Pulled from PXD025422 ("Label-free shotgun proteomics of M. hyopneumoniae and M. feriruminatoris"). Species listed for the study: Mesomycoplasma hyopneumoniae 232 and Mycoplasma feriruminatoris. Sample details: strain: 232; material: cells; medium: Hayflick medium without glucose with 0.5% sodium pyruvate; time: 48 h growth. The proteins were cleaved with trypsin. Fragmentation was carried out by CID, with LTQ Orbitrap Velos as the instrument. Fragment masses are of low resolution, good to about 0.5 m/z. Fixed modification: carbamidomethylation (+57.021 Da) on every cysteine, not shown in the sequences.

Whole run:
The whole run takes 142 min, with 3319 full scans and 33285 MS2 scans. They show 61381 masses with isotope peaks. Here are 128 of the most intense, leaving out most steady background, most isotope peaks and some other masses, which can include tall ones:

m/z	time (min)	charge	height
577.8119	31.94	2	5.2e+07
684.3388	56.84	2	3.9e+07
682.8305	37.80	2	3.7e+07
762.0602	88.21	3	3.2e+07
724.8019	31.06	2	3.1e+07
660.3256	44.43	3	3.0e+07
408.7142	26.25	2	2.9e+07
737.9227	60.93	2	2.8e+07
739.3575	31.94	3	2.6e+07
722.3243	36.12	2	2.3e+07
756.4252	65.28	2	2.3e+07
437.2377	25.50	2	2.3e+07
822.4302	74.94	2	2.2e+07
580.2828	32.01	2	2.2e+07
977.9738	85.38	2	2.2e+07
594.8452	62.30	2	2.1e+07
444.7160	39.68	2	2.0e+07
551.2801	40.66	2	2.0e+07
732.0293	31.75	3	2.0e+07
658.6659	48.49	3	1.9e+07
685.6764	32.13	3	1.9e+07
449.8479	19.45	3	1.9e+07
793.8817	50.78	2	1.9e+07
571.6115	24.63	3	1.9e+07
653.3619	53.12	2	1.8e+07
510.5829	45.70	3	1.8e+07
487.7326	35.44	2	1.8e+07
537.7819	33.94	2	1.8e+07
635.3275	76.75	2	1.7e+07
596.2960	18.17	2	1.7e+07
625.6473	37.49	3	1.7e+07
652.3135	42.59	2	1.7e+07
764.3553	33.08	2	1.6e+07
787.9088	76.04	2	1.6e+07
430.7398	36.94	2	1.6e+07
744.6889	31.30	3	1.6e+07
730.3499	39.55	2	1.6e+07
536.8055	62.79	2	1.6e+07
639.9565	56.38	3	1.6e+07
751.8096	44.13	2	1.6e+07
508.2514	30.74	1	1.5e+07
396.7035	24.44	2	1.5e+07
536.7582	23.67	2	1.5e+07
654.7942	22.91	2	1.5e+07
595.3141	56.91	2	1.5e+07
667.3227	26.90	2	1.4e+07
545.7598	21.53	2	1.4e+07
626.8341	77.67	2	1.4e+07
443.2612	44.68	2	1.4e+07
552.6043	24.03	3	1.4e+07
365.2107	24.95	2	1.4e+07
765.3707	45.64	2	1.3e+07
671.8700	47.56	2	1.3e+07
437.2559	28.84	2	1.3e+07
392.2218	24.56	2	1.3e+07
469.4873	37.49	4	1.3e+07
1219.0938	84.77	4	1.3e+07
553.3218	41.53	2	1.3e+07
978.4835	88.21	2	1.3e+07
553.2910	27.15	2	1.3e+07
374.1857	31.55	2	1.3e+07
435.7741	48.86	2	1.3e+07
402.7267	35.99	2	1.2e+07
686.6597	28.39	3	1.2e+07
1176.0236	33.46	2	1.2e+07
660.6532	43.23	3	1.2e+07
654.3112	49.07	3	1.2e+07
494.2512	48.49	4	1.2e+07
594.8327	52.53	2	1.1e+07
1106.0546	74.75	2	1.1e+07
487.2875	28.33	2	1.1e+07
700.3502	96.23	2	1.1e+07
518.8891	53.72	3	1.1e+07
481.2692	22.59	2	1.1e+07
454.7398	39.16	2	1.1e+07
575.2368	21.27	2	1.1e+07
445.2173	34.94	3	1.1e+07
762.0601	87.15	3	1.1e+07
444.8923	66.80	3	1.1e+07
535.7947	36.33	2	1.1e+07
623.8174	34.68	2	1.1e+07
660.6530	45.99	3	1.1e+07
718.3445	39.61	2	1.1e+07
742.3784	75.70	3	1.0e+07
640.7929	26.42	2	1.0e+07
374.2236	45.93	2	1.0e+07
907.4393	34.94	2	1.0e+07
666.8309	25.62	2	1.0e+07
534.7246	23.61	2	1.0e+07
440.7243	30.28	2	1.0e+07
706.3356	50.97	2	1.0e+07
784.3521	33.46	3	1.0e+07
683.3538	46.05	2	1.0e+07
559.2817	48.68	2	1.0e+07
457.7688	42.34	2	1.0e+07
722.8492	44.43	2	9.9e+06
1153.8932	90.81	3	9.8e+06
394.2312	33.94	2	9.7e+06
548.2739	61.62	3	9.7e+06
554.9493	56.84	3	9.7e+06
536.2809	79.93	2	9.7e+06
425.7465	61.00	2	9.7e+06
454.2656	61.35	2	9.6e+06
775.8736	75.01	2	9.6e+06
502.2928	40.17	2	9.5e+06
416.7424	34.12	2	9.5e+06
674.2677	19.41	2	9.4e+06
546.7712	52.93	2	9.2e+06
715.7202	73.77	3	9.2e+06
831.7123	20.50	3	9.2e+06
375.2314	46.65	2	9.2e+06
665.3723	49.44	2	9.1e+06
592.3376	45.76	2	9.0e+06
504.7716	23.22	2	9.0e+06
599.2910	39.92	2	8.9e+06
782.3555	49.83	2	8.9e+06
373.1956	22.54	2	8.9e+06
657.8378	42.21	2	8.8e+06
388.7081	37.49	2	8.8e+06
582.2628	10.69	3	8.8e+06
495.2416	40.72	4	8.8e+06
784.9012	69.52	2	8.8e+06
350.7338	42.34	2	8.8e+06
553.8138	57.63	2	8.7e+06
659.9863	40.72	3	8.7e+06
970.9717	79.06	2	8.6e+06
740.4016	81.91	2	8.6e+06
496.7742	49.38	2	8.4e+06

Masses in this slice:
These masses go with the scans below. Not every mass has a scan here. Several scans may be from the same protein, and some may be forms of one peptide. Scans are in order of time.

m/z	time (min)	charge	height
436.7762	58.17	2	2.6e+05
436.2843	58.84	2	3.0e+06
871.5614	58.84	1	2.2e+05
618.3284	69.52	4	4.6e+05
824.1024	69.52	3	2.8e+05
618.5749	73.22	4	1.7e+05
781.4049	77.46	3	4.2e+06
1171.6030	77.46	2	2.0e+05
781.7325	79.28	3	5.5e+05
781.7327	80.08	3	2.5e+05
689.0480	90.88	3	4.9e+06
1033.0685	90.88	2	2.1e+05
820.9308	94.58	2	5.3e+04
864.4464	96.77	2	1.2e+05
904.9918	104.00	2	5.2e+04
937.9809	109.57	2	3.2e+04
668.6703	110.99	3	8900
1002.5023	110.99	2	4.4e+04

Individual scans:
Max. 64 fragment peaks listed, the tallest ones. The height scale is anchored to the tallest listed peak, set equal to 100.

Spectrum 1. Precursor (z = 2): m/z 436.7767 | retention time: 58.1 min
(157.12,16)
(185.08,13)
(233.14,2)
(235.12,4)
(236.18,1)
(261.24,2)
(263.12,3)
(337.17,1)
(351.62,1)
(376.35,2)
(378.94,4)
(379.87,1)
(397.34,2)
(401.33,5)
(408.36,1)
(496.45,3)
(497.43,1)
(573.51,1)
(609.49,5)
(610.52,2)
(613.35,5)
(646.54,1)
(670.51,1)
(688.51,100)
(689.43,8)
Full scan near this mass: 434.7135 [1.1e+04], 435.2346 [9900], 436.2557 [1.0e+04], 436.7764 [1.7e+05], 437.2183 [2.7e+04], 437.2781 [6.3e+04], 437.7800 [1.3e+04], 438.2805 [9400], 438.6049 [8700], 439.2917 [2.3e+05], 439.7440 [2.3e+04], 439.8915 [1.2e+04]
Marked peaks: y(6) = 688.51, y(7)^2 = 401.33, b(2) = 185.08, b(6) = 613.35, a(2) = 157.12, y(6) iso1 = 689.43
Peptide: AIN[+0.9840]SILIK - 0.98
From: Enolase (eno, Q601S2, Mesomycoplasma hyopneumoniae)

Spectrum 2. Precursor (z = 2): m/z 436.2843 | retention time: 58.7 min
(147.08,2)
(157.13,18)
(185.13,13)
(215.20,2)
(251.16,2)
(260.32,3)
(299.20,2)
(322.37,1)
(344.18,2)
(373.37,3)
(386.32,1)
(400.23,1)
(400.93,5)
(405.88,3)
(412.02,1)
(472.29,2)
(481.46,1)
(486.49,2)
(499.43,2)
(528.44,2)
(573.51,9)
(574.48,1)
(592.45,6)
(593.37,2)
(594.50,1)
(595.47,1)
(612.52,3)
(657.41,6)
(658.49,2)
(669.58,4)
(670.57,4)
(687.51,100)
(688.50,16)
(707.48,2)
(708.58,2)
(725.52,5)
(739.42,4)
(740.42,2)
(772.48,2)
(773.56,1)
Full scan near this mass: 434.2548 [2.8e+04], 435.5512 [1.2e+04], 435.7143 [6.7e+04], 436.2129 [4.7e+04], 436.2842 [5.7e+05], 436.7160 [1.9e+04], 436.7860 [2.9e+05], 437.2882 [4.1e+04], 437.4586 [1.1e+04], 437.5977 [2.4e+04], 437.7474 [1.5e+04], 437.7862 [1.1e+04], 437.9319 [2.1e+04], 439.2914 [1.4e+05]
Marked peaks: y(2) = 260.32, y(3) = 373.37, y(4) = 486.49, y(5) = 573.51, y(6) = 687.51, y(7)^2 = 400.93, b(2) = 185.13, b(3) = 299.20, b(4) = 386.32, b(6) = 612.52, b(7) = 725.52, y(6)-18 = 669.58, y(6)-17 = 670.57, b(7)-17 = 708.58, a(2) = 157.13, y(5) iso1 = 574.48, y(6) iso1 = 688.50
Peptide: AINSILIK - 0.99
From: Enolase (eno, Q601S2, Mesomycoplasma hyopneumoniae)

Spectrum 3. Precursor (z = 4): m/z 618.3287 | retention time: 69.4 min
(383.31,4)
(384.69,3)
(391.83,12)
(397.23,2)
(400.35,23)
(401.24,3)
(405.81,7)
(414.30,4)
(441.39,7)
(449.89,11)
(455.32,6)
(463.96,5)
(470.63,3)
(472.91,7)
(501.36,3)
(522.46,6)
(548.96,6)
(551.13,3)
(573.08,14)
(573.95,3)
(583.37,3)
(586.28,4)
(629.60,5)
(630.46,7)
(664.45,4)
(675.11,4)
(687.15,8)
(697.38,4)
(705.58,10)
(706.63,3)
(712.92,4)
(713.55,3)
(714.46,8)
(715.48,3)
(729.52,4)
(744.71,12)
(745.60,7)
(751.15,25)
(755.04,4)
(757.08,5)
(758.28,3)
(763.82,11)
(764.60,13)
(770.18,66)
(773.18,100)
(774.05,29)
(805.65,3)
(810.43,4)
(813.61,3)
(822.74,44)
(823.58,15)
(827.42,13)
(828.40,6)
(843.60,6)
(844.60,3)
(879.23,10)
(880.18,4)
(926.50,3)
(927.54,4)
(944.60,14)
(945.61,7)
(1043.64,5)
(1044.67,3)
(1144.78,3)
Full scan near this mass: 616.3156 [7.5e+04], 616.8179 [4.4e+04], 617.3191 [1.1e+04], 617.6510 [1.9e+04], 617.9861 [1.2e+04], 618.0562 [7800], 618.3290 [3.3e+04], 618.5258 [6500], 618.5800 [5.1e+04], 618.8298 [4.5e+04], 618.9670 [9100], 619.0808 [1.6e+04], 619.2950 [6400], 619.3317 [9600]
Marked peaks: y(4) = 501.36, y(5) = 630.46, y(6) = 729.52, y(7) = 843.60, y(8) = 944.60, y(9) = 1043.64, y(10) = 1144.78, y(10)^2 = 573.08, y(11)^2 = 629.60, y(12)^2 = 687.15, y(13)^2 = 744.71, y(14)^2 = 773.18, y(15)^2 = 822.74, y(16)^2 = 879.23, y(20)^3 = 751.15, y(21)^3 = 770.18, b(5) = 586.28, b(7) = 827.42, b(7)-17 = 810.43, b(13)-18^2 = 705.58, b(6) or b(13)^2 = 714.46, b(7) iso1 = 828.40, y(7) iso1 = 844.60, y(8) iso1 = 945.61, y(9) iso1 = 1044.67
Peptide: YGNNHQIVGDDLTVTNVEILKK - 0.99
From: Enolase (eno, Q601S2, Mesomycoplasma hyopneumoniae)

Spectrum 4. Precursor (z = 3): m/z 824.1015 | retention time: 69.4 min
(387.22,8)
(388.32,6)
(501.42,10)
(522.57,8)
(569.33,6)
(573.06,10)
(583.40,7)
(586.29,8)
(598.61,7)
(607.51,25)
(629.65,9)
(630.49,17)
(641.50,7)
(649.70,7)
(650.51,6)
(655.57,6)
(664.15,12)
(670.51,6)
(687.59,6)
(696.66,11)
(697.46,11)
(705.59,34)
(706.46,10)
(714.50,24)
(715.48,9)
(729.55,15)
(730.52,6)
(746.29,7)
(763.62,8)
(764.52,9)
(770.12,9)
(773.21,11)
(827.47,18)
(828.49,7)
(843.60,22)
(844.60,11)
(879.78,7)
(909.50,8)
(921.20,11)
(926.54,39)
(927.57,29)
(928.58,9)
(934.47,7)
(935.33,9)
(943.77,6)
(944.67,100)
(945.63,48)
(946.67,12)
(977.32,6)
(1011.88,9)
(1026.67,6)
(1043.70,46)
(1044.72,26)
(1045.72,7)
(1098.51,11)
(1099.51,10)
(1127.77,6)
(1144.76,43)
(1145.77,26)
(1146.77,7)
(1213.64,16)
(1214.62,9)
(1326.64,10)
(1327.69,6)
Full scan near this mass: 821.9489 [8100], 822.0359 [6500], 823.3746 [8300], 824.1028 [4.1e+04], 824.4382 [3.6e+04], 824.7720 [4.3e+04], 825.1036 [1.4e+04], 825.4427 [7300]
The same neutral mass as scan 3, at another charge and at about the same time. Recurring here: that scan's y(6), y(7), y(8), y(9), y(10), y(10)^2, y(11)^2 and y(14)^2.
Marked peaks: y(4) = 501.42, y(5) = 630.49, y(6) = 729.55, y(7) = 843.60, y(8) = 944.67, y(9) = 1043.70, y(9)^2 = 522.57, y(10) = 1144.76, y(10)^2 = 573.06, y(11)^2 = 629.65, y(14)^2 = 773.21, y(18)^2 = 1011.88, b(5) = 586.29, b(7) = 827.47, b(8) = 926.54, b(11) = 1213.64, b(11)^2 = 607.51, b(12) = 1326.64, b(12)^2 = 664.15, b(17)^2 = 921.20, y(9)-17 = 1026.67, y(10)-17 = 1127.77, b(5)-17 = 569.33, b(8)-17 = 909.50, b(13)-18^2 = 705.59, b(13)^2 or b(6) = 714.50, b(10) or b(20)^2 = 1098.51, y(6) iso1 = 730.52, b(7) iso1 = 828.49, y(7) iso1 = 844.60, y(8) iso1 = 945.63, y(9) iso1 = 1044.72, y(10) iso1 = 1145.77, b(11) iso1 = 1214.62, b(12) iso1 = 1327.69
Peptide: YGNNHQIVGDDLTVTNVEILKK - 0.99
From: Enolase (eno, Q601S2, Mesomycoplasma hyopneumoniae)

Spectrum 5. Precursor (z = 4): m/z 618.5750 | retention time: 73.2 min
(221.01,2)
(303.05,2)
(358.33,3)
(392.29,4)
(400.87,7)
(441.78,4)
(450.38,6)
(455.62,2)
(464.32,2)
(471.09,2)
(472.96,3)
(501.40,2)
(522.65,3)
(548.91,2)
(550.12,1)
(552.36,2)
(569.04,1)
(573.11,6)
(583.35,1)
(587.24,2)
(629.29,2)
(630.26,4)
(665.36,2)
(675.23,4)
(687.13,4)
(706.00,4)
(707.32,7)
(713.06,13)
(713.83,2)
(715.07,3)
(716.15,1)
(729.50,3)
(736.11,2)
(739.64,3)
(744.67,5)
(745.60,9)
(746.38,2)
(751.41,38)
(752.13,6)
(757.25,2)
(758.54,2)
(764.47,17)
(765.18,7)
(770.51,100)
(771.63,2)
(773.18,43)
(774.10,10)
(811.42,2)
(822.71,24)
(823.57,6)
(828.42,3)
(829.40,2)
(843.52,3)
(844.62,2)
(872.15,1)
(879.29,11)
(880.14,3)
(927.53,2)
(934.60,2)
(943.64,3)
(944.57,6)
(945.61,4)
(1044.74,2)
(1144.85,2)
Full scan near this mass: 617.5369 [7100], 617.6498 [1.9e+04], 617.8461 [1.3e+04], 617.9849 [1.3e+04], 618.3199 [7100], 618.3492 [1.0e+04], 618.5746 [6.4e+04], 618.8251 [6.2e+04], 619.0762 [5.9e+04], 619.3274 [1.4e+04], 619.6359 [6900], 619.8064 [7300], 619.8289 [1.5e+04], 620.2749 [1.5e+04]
Compared with scan 3, the neutral mass is about 0.99 Da heavier. Recurring here: that scan's y(10), y(12)^2, y(13)^2, y(14)^2, y(15)^2, y(16)^2, y(20)^3 and y(21)^3.
Marked peaks: y(6) = 729.50, y(7) = 843.52, y(8) = 944.57, y(8)^2 = 472.96, y(10) = 1144.85, y(12)^2 = 687.13, y(13)^2 = 744.67, y(14)^2 = 773.18, y(15)^2 = 822.71, y(16)^2 = 879.29, y(19)^3 = 713.06, y(20)^3 = 751.41, y(21)^3 = 770.51, b(2) = 221.01, b(5) = 587.24, b(6)^2 = 358.33, b(7) = 828.42, b(7) iso1 = 829.40, y(7) iso1 = 844.62, y(8) iso1 = 945.61
Peptide: YGNN[+0.9840]HQIVGDDLTVTNVEILKK - 0.50 or YGN[+0.9840]NHQIVGDDLTVTNVEILKK - 0.40 or YGNNHQ[+0.9840]IVGDDLTVTNVEILKK - 0.05
From: Enolase (eno, Q601S2, Mesomycoplasma hyopneumoniae)

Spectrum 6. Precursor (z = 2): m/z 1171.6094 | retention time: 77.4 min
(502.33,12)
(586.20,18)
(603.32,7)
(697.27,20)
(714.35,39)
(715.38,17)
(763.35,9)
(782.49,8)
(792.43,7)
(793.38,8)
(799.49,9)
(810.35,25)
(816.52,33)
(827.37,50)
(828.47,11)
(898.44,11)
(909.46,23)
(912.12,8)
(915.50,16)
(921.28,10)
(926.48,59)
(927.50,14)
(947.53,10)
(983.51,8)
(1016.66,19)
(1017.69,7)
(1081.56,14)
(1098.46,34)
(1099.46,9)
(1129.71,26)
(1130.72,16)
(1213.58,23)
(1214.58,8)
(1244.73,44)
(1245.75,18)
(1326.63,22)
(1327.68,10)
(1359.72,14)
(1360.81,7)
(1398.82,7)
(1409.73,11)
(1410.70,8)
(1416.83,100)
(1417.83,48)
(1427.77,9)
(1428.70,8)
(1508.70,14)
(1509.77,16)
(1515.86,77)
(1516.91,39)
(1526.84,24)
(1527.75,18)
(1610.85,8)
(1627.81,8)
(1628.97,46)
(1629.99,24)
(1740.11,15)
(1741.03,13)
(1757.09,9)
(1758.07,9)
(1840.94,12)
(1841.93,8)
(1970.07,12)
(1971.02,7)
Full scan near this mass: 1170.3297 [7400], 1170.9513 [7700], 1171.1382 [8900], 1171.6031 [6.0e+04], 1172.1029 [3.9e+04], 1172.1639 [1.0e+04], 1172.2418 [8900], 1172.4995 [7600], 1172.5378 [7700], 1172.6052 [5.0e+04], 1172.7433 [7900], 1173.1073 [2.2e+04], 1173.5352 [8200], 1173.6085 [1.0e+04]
Against scan 4, the neutral mass is about 128.08 Da lighter. The peaks in common include that scan's b(5), b(7), b(8), b(11) and b(12). Moved by the same mass, divided by the ion's charge: scan 4's y(5) to 502.33 (y(4) here), y(8) to 816.52 (y(7) here), y(9) to 915.50 (y(8) here), y(10) to 1016.66 (y(9) here), y(18)^2 to 947.53 (y(17)^2 here).
Marked peaks: y(4) = 502.33, y(7) = 816.52, y(8) = 915.50, y(9) = 1016.66, y(10) = 1129.71, y(11) = 1244.73, y(12) = 1359.72, y(13) = 1416.83, y(14) = 1515.86, y(15) = 1628.97, y(16) = 1757.09, y(17)^2 = 947.53, b(5) = 586.20, b(6) = 714.35, b(7) = 827.37, b(8) = 926.48, b(9) = 983.51, b(10) = 1098.46, b(11) = 1213.58, b(12) = 1326.63, b(13) = 1427.77, b(14) = 1526.84, b(15) = 1627.81, b(17) = 1840.94, b(18) = 1970.07, y(13)-18 = 1398.82, b(6)-17 = 697.27, b(7)-17 = 810.35, b(8)-17 = 909.46, b(13)-18 = 1409.73, b(14)-18 = 1508.70, b(14)-17 = 1509.77, b(17)-18^2 = 912.12, a(8) = 898.44, y(7)-17 or a(7) = 799.49, b(7) iso1 = 828.47, b(8) iso1 = 927.50, y(9) iso1 = 1017.69, b(10) iso1 = 1099.46, y(10) iso1 = 1130.72, b(11) iso1 = 1214.58, y(11) iso1 = 1245.75, b(12) iso1 = 1327.68, y(12) iso1 = 1360.81, y(13) iso1 = 1417.83, b(13) iso1 = 1428.70, y(14) iso1 = 1516.91, b(14) iso1 = 1527.75, y(15) iso1 = 1629.99, y(16) iso1 = 1758.07, b(17) iso1 = 1841.93, b(18) iso1 = 1971.02
Peptide: YGNNHQIVGDDLTVTNVEILK - 0.99
From: Enolase (eno, Q601S2, Mesomycoplasma hyopneumoniae)

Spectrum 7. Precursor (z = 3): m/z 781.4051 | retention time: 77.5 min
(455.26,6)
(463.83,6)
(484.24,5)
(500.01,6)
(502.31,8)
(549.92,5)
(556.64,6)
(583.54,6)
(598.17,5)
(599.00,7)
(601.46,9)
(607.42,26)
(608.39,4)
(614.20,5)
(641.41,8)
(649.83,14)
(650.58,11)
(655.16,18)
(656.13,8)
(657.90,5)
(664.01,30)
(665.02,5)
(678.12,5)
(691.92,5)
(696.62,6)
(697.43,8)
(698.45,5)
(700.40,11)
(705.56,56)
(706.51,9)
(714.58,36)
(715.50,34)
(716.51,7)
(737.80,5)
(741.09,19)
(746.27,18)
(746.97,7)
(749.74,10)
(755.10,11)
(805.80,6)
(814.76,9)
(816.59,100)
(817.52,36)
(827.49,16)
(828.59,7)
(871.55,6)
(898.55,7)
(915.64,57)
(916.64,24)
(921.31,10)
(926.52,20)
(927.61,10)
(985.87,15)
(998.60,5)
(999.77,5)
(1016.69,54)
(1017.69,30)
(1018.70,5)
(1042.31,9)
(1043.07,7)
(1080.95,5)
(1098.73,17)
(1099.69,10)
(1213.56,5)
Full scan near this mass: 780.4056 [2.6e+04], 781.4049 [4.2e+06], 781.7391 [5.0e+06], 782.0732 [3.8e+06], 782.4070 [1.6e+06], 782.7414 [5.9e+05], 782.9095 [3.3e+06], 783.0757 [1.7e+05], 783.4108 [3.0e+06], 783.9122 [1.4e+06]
The same neutral mass as scan 6, at another charge and at about the same time. The peaks in common include that scan's b(7), b(8), b(11), y(7), y(8) and y(9).
Marked peaks: y(5) = 601.46, y(6) = 715.50, y(7) = 816.59, y(8) = 915.64, y(9) = 1016.69, b(7) = 827.49, b(8) = 926.52, b(8)^2 = 463.83, b(10)^2 = 549.92, b(11) = 1213.56, b(11)^2 = 607.42, b(12)^2 = 664.01, b(13)^2 = 714.58, b(15)^2 = 814.76, b(16)^2 = 871.55, b(17)^2 = 921.31, b(18)^2 = 985.87, b(19)^2 = 1042.31, y(5)-18 = 583.54, y(14)-18^2 = 749.74, b(13)-18^2 = 705.56, b(14)-18^2 = 755.10, b(20)^2 or b(10) = 1098.73, y(6) iso1 = 716.51, y(7) iso1 = 817.52, b(7) iso1 = 828.59, y(8) iso1 = 916.64, b(8) iso1 = 927.61, y(9) iso1 = 1017.69
Peptide: YGNNHQIVGDDLTVTNVEILK - 0.99
From: Enolase (eno, Q601S2, Mesomycoplasma hyopneumoniae)

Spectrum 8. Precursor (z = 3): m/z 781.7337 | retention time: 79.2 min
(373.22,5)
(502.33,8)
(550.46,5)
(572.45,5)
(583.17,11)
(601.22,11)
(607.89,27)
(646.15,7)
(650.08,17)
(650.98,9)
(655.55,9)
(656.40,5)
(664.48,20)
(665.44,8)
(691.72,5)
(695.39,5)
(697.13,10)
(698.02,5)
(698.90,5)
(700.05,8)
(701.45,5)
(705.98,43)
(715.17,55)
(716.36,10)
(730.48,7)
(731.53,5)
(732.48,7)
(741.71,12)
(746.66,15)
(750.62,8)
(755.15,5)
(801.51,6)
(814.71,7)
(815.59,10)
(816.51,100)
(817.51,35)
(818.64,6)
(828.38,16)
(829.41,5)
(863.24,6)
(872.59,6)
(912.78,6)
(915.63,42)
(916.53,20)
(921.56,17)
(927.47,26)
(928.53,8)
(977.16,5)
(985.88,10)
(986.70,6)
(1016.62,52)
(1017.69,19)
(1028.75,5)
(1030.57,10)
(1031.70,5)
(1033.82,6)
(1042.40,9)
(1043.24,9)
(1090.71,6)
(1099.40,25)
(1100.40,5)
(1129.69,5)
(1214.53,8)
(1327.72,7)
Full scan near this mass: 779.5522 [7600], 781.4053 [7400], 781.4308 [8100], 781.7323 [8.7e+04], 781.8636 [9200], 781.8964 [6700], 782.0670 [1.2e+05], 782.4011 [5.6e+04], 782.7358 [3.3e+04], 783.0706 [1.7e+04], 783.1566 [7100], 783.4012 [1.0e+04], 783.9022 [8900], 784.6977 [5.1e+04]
Marked peaks: y(3) = 373.22, y(4) = 502.33, y(5) = 601.22, y(7) = 816.51, y(8) = 915.63, y(9) = 1016.62, y(10) = 1129.69, b(7) = 828.38, b(8) = 927.47, b(10)^2 = 550.46, b(11) = 1214.53, b(11)^2 = 607.89, b(12) = 1327.72, b(12)^2 = 664.48, b(17)^2 = 921.56, b(18)^2 = 985.88, b(19)^2 = 1042.40, b(12)-18^2 = 655.55, b(13)-18^2 = 705.98, b(13)^2 or b(6) = 715.17, b(10) or b(20)^2 = 1099.40, y(7) iso1 = 817.51, b(7) iso1 = 829.41, y(8) iso1 = 916.53, b(8) iso1 = 928.53, y(9) iso1 = 1017.69
Peptide: YGN[+0.9840]NHQIVGDDLTVTNVEILK - 0.40 or YGNN[+0.9840]HQIVGDDLTVTNVEILK - 0.40 or YGNNHQ[+0.9840]IVGDDLTVTNVEILK - 0.15
From: Enolase (eno, Q601S2, Mesomycoplasma hyopneumoniae)

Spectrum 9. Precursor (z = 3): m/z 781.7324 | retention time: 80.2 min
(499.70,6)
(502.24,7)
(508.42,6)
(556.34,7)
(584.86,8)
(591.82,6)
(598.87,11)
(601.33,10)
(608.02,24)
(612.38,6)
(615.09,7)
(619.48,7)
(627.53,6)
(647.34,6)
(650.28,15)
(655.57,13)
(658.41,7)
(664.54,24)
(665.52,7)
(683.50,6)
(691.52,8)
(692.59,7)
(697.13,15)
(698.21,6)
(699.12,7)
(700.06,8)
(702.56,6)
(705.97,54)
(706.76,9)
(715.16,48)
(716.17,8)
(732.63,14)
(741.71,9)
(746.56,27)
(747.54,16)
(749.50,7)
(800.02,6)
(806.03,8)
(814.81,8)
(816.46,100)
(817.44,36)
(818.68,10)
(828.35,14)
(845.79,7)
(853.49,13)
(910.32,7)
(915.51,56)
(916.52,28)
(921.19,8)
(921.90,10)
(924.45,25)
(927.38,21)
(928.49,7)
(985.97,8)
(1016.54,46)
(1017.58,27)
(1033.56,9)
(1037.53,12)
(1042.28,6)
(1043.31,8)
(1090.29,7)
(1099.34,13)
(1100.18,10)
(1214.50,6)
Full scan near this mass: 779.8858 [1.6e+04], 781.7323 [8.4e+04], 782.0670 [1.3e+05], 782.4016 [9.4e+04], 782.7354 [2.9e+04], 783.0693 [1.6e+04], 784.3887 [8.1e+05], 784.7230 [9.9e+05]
Marked peaks: y(4) = 502.24, y(5) = 601.33, y(7) = 816.46, y(8) = 915.51, y(9) = 1016.54, b(7) = 828.35, b(8) = 927.38, b(11) = 1214.50, b(11)^2 = 608.02, b(12)^2 = 664.54, b(17)^2 = 921.90, b(18)^2 = 985.97, b(6)-18 = 697.13, b(8)-17 = 910.32, b(11)-18^2 = 598.87, b(13)-18^2 = 705.97, b(19)-18^2 = 1033.56, b(6) or b(13)^2 = 715.16, b(15)^2 or y(15)^2 = 814.81, b(10) or b(20)^2 = 1099.34, y(7) iso1 = 817.44, y(8) iso1 = 916.52, b(8) iso1 = 928.49, y(9) iso1 = 1017.58
Peptide: YGN[+0.9840]NHQIVGDDLTVTNVEILK - 0.40 or YGNN[+0.9840]HQIVGDDLTVTNVEILK - 0.40 or YGNNHQ[+0.9840]IVGDDLTVTNVEILK - 0.15
From: Enolase (eno, Q601S2, Mesomycoplasma hyopneumoniae)

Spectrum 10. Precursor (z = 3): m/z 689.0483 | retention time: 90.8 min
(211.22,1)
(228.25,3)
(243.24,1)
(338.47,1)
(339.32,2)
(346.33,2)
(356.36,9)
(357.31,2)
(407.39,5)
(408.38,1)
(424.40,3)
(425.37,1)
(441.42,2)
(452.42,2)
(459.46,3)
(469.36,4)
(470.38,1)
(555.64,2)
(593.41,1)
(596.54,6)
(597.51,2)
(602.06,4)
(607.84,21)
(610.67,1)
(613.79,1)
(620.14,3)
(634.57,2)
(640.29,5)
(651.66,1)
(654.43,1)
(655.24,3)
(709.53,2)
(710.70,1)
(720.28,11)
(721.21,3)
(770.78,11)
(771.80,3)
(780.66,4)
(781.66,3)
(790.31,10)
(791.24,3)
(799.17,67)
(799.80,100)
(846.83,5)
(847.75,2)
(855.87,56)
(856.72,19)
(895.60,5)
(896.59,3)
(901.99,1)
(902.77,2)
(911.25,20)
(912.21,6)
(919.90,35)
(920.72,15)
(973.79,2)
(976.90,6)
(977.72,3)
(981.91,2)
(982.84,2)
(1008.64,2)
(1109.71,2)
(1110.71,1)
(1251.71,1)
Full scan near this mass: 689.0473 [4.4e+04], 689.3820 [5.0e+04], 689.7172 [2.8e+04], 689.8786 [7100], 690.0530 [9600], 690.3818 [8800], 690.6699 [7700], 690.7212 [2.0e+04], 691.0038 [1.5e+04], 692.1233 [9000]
Marked peaks: y(4) = 459.46, y(5) = 596.54, y(6) = 709.53, y(7) = 780.66, y(8) = 895.60, y(10) = 1109.71, y(10)^2 = 555.64, y(11)^2 = 620.14, y(13)^2 = 720.28, y(14)^2 = 770.78, y(15)^2 = 799.17, y(16)^2 = 855.87, y(17)^2 = 919.90, y(18)^2 = 976.90, b(2) = 228.25, b(3) = 356.36, b(4) = 469.36, y(15)-18^2 = 790.31, b(3)-17 = 339.32, b(12)-18^2 = 634.57, b(3) iso1 = 357.31, b(4) iso1 = 470.38, y(5) iso1 = 597.51, y(6) iso1 = 710.70, y(7) iso1 = 781.66, y(8) iso1 = 896.59, y(10) iso1 = 1110.71
Peptide: LNQIGTLSETLDAIHLAQK - 0.99
From: Enolase (eno, Q601S2, Mesomycoplasma hyopneumoniae)

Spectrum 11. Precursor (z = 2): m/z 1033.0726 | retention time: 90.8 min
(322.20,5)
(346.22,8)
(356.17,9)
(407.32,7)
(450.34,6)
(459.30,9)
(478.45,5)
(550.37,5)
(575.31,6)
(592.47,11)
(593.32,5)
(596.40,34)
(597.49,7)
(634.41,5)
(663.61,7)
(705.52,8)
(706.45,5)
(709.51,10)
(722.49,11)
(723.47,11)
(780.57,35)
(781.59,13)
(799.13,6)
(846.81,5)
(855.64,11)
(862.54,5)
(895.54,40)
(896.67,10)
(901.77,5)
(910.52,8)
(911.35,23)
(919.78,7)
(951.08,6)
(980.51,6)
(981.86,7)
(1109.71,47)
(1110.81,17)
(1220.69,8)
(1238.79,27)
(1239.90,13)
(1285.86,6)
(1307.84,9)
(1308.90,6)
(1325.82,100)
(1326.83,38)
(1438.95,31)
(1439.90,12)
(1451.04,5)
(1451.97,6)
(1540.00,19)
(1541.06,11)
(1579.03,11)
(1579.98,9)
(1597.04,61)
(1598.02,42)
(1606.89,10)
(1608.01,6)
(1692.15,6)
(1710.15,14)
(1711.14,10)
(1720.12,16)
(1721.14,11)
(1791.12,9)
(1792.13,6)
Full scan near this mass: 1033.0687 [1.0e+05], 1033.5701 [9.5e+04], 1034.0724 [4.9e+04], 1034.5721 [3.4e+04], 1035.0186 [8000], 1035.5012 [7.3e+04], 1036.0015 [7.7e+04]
Same neutral mass as scan 10, at another charge and at about the same time. Shared peaks include scan 10's y(5), y(6), y(7), y(8), y(10), y(15)^2, y(16)^2 and y(17)^2.
Marked peaks: y(3) = 346.22, y(4) = 459.30, y(5) = 596.40, y(6) = 709.51, y(7) = 780.57, y(8) = 895.54, y(10) = 1109.71, y(11) = 1238.79, y(12) = 1325.82, y(12)^2 = 663.61, y(13) = 1438.95, y(14) = 1540.00, y(15) = 1597.04, y(15)^2 = 799.13, y(16) = 1710.15, y(16)^2 = 855.64, y(17)^2 = 919.78, b(3) = 356.17, b(12) = 1285.86, b(15) = 1606.89, b(16) = 1720.12, b(17) = 1791.12, y(11)-18 = 1220.69, y(12)-18 = 1307.84, y(16)-18^2 = 846.81, b(7)-18 = 722.49, b(7)-17 = 723.47, b(14)-18 = 1451.97, y(15)-18 or a(15) = 1579.03, y(5) iso1 = 597.49, y(7) iso1 = 781.59, y(8) iso1 = 896.67, y(10) iso1 = 1110.81, y(11) iso1 = 1239.90, y(12) iso1 = 1326.83, y(13) iso1 = 1439.90, y(14) iso1 = 1541.06, y(15) iso1 = 1598.02, b(15) iso1 = 1608.01, y(16) iso1 = 1711.14, b(16) iso1 = 1721.14, b(17) iso1 = 1792.13
Peptide: LNQIGTLSETLDAIHLAQK - 0.99
From: Enolase (eno, Q601S2, Mesomycoplasma hyopneumoniae)

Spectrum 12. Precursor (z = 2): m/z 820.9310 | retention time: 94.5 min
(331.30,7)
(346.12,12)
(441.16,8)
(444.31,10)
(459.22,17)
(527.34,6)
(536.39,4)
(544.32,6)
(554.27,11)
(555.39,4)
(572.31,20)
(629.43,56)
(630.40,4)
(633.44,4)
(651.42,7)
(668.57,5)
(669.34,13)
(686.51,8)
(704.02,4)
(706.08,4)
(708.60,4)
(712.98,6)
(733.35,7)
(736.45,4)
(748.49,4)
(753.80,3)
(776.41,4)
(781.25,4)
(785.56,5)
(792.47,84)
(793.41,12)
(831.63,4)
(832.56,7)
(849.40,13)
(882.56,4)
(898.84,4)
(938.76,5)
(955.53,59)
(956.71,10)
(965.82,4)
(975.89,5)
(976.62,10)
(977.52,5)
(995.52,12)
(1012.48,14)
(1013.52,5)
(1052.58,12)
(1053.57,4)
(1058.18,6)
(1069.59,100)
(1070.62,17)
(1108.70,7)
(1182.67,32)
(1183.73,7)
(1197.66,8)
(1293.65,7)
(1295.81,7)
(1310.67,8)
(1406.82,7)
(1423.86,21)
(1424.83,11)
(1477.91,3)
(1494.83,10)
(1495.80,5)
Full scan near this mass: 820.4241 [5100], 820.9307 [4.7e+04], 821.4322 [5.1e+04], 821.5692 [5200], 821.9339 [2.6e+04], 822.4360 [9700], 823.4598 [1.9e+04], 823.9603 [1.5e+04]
Marked peaks: y(3) = 331.30, y(4) = 444.31, y(6) = 629.43, y(7) = 792.47, y(8) = 955.53, y(9) = 1069.59, y(10) = 1182.67, y(11) = 1295.81, y(12) = 1424.83, y(12)^2 = 712.98, b(3) = 346.12, b(4) = 459.22, b(6) = 686.51, b(7) = 849.40, b(8) = 1012.48, b(10) = 1197.66, b(11) = 1310.67, b(12) = 1423.86, b(13) = 1494.83, b(4)-18 = 441.16, b(5)-18 = 554.27, b(6)-17 = 669.34, b(8)-17 = 995.52, b(11)-17 = 1293.65, a(5) = 544.32, b(5) or y(5) = 572.31, y(9)-17 or b(9)-17 = 1052.58, y(6) iso1 = 630.40, y(7) iso1 = 793.41, y(8) iso1 = 956.71, b(8) iso1 = 1013.52, y(9) iso1 = 1070.62, y(10) iso1 = 1183.73, b(13) iso1 = 1495.80
Peptide: SEELLNYYGQLLAK - 0.99
From: Enolase (eno, Q601S2, Mesomycoplasma hyopneumoniae)

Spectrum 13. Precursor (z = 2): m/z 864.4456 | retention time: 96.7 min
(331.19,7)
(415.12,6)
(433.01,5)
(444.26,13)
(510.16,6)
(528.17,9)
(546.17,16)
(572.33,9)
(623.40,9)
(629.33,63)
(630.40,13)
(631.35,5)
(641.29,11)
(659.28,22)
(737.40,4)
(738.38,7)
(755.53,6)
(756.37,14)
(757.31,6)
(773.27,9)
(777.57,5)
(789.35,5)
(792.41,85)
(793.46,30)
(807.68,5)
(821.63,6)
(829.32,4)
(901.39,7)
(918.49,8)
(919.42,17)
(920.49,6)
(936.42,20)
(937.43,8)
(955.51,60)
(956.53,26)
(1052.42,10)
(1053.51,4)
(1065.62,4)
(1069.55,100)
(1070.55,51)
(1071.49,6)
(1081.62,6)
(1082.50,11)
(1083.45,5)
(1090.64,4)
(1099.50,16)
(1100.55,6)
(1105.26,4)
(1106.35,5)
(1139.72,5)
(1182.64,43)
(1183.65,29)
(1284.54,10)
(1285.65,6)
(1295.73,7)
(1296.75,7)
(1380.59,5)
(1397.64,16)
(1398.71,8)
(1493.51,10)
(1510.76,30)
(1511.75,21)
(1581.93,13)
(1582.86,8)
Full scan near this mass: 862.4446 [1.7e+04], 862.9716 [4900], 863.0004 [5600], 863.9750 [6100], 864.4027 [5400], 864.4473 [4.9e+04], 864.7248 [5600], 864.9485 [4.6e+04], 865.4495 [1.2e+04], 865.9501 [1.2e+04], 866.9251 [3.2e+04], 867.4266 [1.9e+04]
Relative to scan 12, this peptide measures about 87.03 Da heavier. The peaks in common include scan 12's y(3), y(4), y(6), y(7), y(8), y(9), y(10) and y(11). Shifted by that mass: scan 12's b(3) to 433.01 (b(4) here), b(4) to 546.17 (b(5) here), b(6) to 773.27 (b(7) here), b(7) to 936.42 (b(8) here), b(8) to 1099.50 (b(9) here).
Marked peaks: y(3) = 331.19, y(4) = 444.26, y(5) = 572.33, y(6) = 629.33, y(7) = 792.41, y(8) = 955.51, y(9) = 1069.55, y(10) = 1182.64, y(11) = 1295.73, y(13)^2 = 777.57, b(4) = 433.01, b(5) = 546.17, b(6) = 659.28, b(7) = 773.27, b(8) = 936.42, b(9) = 1099.50, b(11) = 1284.54, b(12) = 1397.64, b(13) = 1510.76, b(4)-18 = 415.12, b(5)-18 = 528.17, b(6)-18 = 641.29, b(7)-17 = 756.37, b(8)-18 = 918.49, b(8)-17 = 919.42, b(9)-17 = 1082.50, b(12)-17 = 1380.59, y(6) iso1 = 630.40, b(7)-17 iso1 = 757.31, y(7) iso1 = 793.46, b(8)-17 iso1 = 920.49, b(8) iso1 = 937.43, y(8) iso1 = 956.53, y(9) iso1 = 1070.55, b(9)-17 iso1 = 1083.45, b(9) iso1 = 1100.55, y(10) iso1 = 1183.65, b(11) iso1 = 1285.65, y(11) iso1 = 1296.75, b(12) iso1 = 1398.71, b(13) iso1 = 1511.75
Peptide: SSEELLNYYGQLLAK - 0.99
From: Enolase (eno, Q601S2, Mesomycoplasma hyopneumoniae)

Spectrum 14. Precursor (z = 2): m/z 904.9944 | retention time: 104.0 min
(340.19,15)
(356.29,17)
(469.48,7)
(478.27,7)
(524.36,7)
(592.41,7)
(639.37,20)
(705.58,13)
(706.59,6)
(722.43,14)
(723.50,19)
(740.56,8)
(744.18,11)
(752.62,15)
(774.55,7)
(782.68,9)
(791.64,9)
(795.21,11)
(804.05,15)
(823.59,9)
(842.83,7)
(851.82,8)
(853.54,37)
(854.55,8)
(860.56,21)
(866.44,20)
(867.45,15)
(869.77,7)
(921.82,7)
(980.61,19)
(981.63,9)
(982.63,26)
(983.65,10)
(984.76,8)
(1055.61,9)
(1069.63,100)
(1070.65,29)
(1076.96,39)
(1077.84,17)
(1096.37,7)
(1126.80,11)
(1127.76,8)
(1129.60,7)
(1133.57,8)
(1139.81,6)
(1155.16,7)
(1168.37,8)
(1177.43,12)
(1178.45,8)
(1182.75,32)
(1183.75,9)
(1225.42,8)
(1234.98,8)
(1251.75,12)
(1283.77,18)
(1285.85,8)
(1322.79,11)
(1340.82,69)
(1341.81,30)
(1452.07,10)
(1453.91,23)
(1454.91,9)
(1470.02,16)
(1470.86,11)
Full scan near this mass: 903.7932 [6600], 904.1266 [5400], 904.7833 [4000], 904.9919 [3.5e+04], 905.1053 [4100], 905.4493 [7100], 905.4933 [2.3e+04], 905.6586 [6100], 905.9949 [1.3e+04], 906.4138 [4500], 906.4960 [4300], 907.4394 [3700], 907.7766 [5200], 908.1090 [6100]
Compared with scan 10, this peptide measures about 256.15 Da lighter. Recurring here: that scan's b(3) and b(4). Moved by the same mass, divided by the ion's charge: scan 10's y(5) to 340.19 (y(3) here), y(7) to 524.36 (y(5) here), y(8) to 639.37 (y(6) here), y(10) to 853.54 (y(8) here), y(17)^2 to 791.64 (y(15)^2 here).
Marked peaks: y(3) = 340.19, y(5) = 524.36, y(6) = 639.37, y(7) = 752.62, y(8) = 853.54, y(9) = 982.63, y(10) = 1069.63, y(11) = 1182.75, y(12) = 1283.77, y(13) = 1340.82, y(14) = 1453.91, y(15)^2 = 791.64, b(3) = 356.29, b(4) = 469.48, b(7) = 740.56, b(12) = 1285.85, b(14) = 1470.02, b(15)^2 = 804.05, b(16)^2 = 860.56, y(13)-18 = 1322.79, y(15)-18^2 = 782.68, b(7)-18 = 722.43, b(7)-17 = 723.50, y(8) iso1 = 854.55, y(9) iso1 = 983.65, y(10) iso1 = 1070.65, y(11) iso1 = 1183.75, y(13) iso1 = 1341.81, y(14) iso1 = 1454.91, b(14) iso1 = 1470.86
Peptide: LNQIGTLSETLDAIHLA - 0.99
From: Enolase (eno, Q601S2, Mesomycoplasma hyopneumoniae)

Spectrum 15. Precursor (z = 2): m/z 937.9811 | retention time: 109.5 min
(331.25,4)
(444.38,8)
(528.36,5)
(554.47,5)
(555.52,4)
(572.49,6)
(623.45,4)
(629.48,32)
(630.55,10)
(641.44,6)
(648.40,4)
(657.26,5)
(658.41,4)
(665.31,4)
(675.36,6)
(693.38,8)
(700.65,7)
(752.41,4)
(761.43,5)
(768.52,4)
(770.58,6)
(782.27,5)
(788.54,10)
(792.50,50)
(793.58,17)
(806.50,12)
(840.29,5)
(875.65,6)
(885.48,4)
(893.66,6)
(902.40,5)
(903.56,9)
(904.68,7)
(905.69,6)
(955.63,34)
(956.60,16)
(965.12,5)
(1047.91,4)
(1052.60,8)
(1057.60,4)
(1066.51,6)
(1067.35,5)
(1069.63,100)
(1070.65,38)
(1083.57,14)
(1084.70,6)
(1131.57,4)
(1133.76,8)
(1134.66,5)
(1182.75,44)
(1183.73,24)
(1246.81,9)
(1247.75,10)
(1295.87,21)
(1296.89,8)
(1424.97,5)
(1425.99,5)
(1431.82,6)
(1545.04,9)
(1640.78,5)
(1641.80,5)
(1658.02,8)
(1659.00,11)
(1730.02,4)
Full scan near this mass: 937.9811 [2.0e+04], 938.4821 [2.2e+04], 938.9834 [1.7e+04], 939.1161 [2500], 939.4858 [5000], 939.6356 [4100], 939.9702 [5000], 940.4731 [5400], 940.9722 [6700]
Against scan 13, the neutral mass is about 147.07 Da heavier. Recurring here: that scan's y(4), y(5), y(6), y(7), y(8), y(9), y(10) and y(11). Moved by the same mass: that scan's b(5) to 693.38 (b(6) here), b(6) to 806.50 (b(7) here), b(8) to 1083.57 (b(9) here), b(9) to 1246.81 (b(10) here), b(11) to 1431.82 (b(12) here).
Marked peaks: y(3) = 331.25, y(4) = 444.38, y(5) = 572.49, y(6) = 629.48, y(7) = 792.50, y(8) = 955.63, y(9) = 1069.63, y(10) = 1182.75, y(11) = 1295.87, y(11)^2 = 648.40, y(12) = 1424.97, b(6) = 693.38, b(7) = 806.50, b(9) = 1083.57, b(10) = 1246.81, b(12) = 1431.82, b(14) = 1658.02, y(5)-18 = 554.47, y(9)-17 = 1052.60, y(13)-18^2 = 768.52, b(6)-18 = 675.36, b(7)-18 = 788.54, b(8)-17 = 903.56, b(9)-17 = 1066.51, b(14)-17 = 1640.78, a(6) = 665.31, y(6) iso1 = 630.55, y(7) iso1 = 793.58, b(8)-17 iso1 = 904.68, y(8) iso1 = 956.60, b(9)-17 iso1 = 1067.35, y(9) iso1 = 1070.65, b(9) iso1 = 1084.70, y(10) iso1 = 1183.73, y(11) iso1 = 1296.89, y(12) iso1 = 1425.99, b(14)-17 iso1 = 1641.80
Peptide: FSSEELLNYYGQLLAK - 0.99
From: Enolase (eno, Q601S2, Mesomycoplasma hyopneumoniae)

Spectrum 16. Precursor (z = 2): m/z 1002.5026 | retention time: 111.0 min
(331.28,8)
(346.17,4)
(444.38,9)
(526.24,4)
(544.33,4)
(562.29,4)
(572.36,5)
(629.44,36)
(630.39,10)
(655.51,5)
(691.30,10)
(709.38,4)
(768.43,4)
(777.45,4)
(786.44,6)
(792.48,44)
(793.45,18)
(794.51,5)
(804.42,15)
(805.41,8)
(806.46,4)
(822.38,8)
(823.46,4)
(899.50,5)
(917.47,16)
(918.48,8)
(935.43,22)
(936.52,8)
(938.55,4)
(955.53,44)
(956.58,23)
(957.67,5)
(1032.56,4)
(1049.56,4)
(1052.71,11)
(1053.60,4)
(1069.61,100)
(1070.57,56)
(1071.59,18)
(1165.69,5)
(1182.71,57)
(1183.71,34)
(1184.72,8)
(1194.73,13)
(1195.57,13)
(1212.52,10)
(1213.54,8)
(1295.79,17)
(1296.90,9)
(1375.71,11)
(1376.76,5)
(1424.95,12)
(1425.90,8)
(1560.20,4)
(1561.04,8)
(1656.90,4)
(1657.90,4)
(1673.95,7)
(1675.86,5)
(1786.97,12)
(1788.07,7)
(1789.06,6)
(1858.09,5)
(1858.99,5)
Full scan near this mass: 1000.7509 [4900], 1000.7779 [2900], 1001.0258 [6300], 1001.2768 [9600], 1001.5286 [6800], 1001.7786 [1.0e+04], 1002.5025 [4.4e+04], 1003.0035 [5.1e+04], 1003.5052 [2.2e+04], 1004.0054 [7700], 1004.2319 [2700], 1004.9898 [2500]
Relative to scan 15, this peptide measures about 129.04 Da heavier. Recurring here: scan 15's y(5), y(6), y(7), y(8), y(9), y(10), y(11) and y(12). Moved by the same mass: that scan's b(6) to 822.38 (b(7) here), b(7) to 935.43 (b(8) here), b(9) to 1212.52 (b(10) here), b(10) to 1375.71 (b(11) here), b(14) to 1786.97 (b(15) here).
Marked peaks: y(3) = 331.28, y(4) = 444.38, y(5) = 572.36, y(6) = 629.44, y(7) = 792.48, y(8) = 955.53, y(9) = 1069.61, y(10) = 1182.71, y(11) = 1295.79, y(12) = 1424.95, y(13)^2 = 777.45, b(6) = 709.38, b(7) = 822.38, b(8) = 935.43, b(9) = 1049.56, b(10) = 1212.52, b(11) = 1375.71, b(14) = 1673.95, b(15) = 1786.97, y(8)-17 = 938.55, y(10)-17 = 1165.69, y(13)-18^2 = 768.43, b(3)-18 = 346.17, b(5)-18 = 562.29, b(6)-18 = 691.30, b(7)-18 = 804.42, b(8)-18 = 917.47, b(9)-17 = 1032.56, b(14)-17 = 1656.90, y(6) iso1 = 630.39, y(7) iso1 = 793.45, b(7) iso1 = 823.46, b(8) iso1 = 936.52, y(8) iso1 = 956.58, y(9) iso1 = 1070.57, y(10) iso1 = 1183.71, b(10) iso1 = 1213.54, y(11) iso1 = 1296.90, b(11) iso1 = 1376.76, y(12) iso1 = 1425.90, b(14)-17 iso1 = 1657.90, b(15) iso1 = 1788.07
Peptide: EFSSEELLNYYGQLLAK - 0.99
From: Enolase (eno, Q601S2, Mesomycoplasma hyopneumoniae)

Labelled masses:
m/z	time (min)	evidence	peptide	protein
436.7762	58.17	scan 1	AIN[+0.9840]SILIK	eno
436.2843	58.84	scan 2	AINSILIK	eno
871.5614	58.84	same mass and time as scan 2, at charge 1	AINSILIK	eno
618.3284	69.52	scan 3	YGNNHQIVGDDLTVTNVEILKK	eno
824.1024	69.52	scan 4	YGNNHQIVGDDLTVTNVEILKK	eno
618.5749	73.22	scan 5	YGNN[+0.9840]HQIVGDDLTVTNVEILKK (site uncertain)	eno
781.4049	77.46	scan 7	YGNNHQIVGDDLTVTNVEILK	eno
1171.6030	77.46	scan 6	YGNNHQIVGDDLTVTNVEILK	eno
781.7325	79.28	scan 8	YGN[+0.9840]NHQIVGDDLTVTNVEILK (site uncertain)	eno
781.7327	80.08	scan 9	YGN[+0.9840]NHQIVGDDLTVTNVEILK (site uncertain)	eno
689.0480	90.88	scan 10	LNQIGTLSETLDAIHLAQK	eno
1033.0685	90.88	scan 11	LNQIGTLSETLDAIHLAQK	eno
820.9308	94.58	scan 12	SEELLNYYGQLLAK	eno
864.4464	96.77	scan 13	SSEELLNYYGQLLAK	eno
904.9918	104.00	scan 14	LNQIGTLSETLDAIHLA	eno
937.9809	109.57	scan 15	FSSEELLNYYGQLLAK	eno
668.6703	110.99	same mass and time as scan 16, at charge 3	EFSSEELLNYYGQLLAK	eno
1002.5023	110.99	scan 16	EFSSEELLNYYGQLLAK	eno

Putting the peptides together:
- Scans 1, 2, 3, 4, 5, 6, 7, 8, 9, 10, 11, 12, 13, 14, 15 and 16: 9 peptides of Enolase (eno, Q601S2, Mesomycoplasma hyopneumoniae). These scans cover residues 284-300, 325-346 and 352-378 of its 452 residues.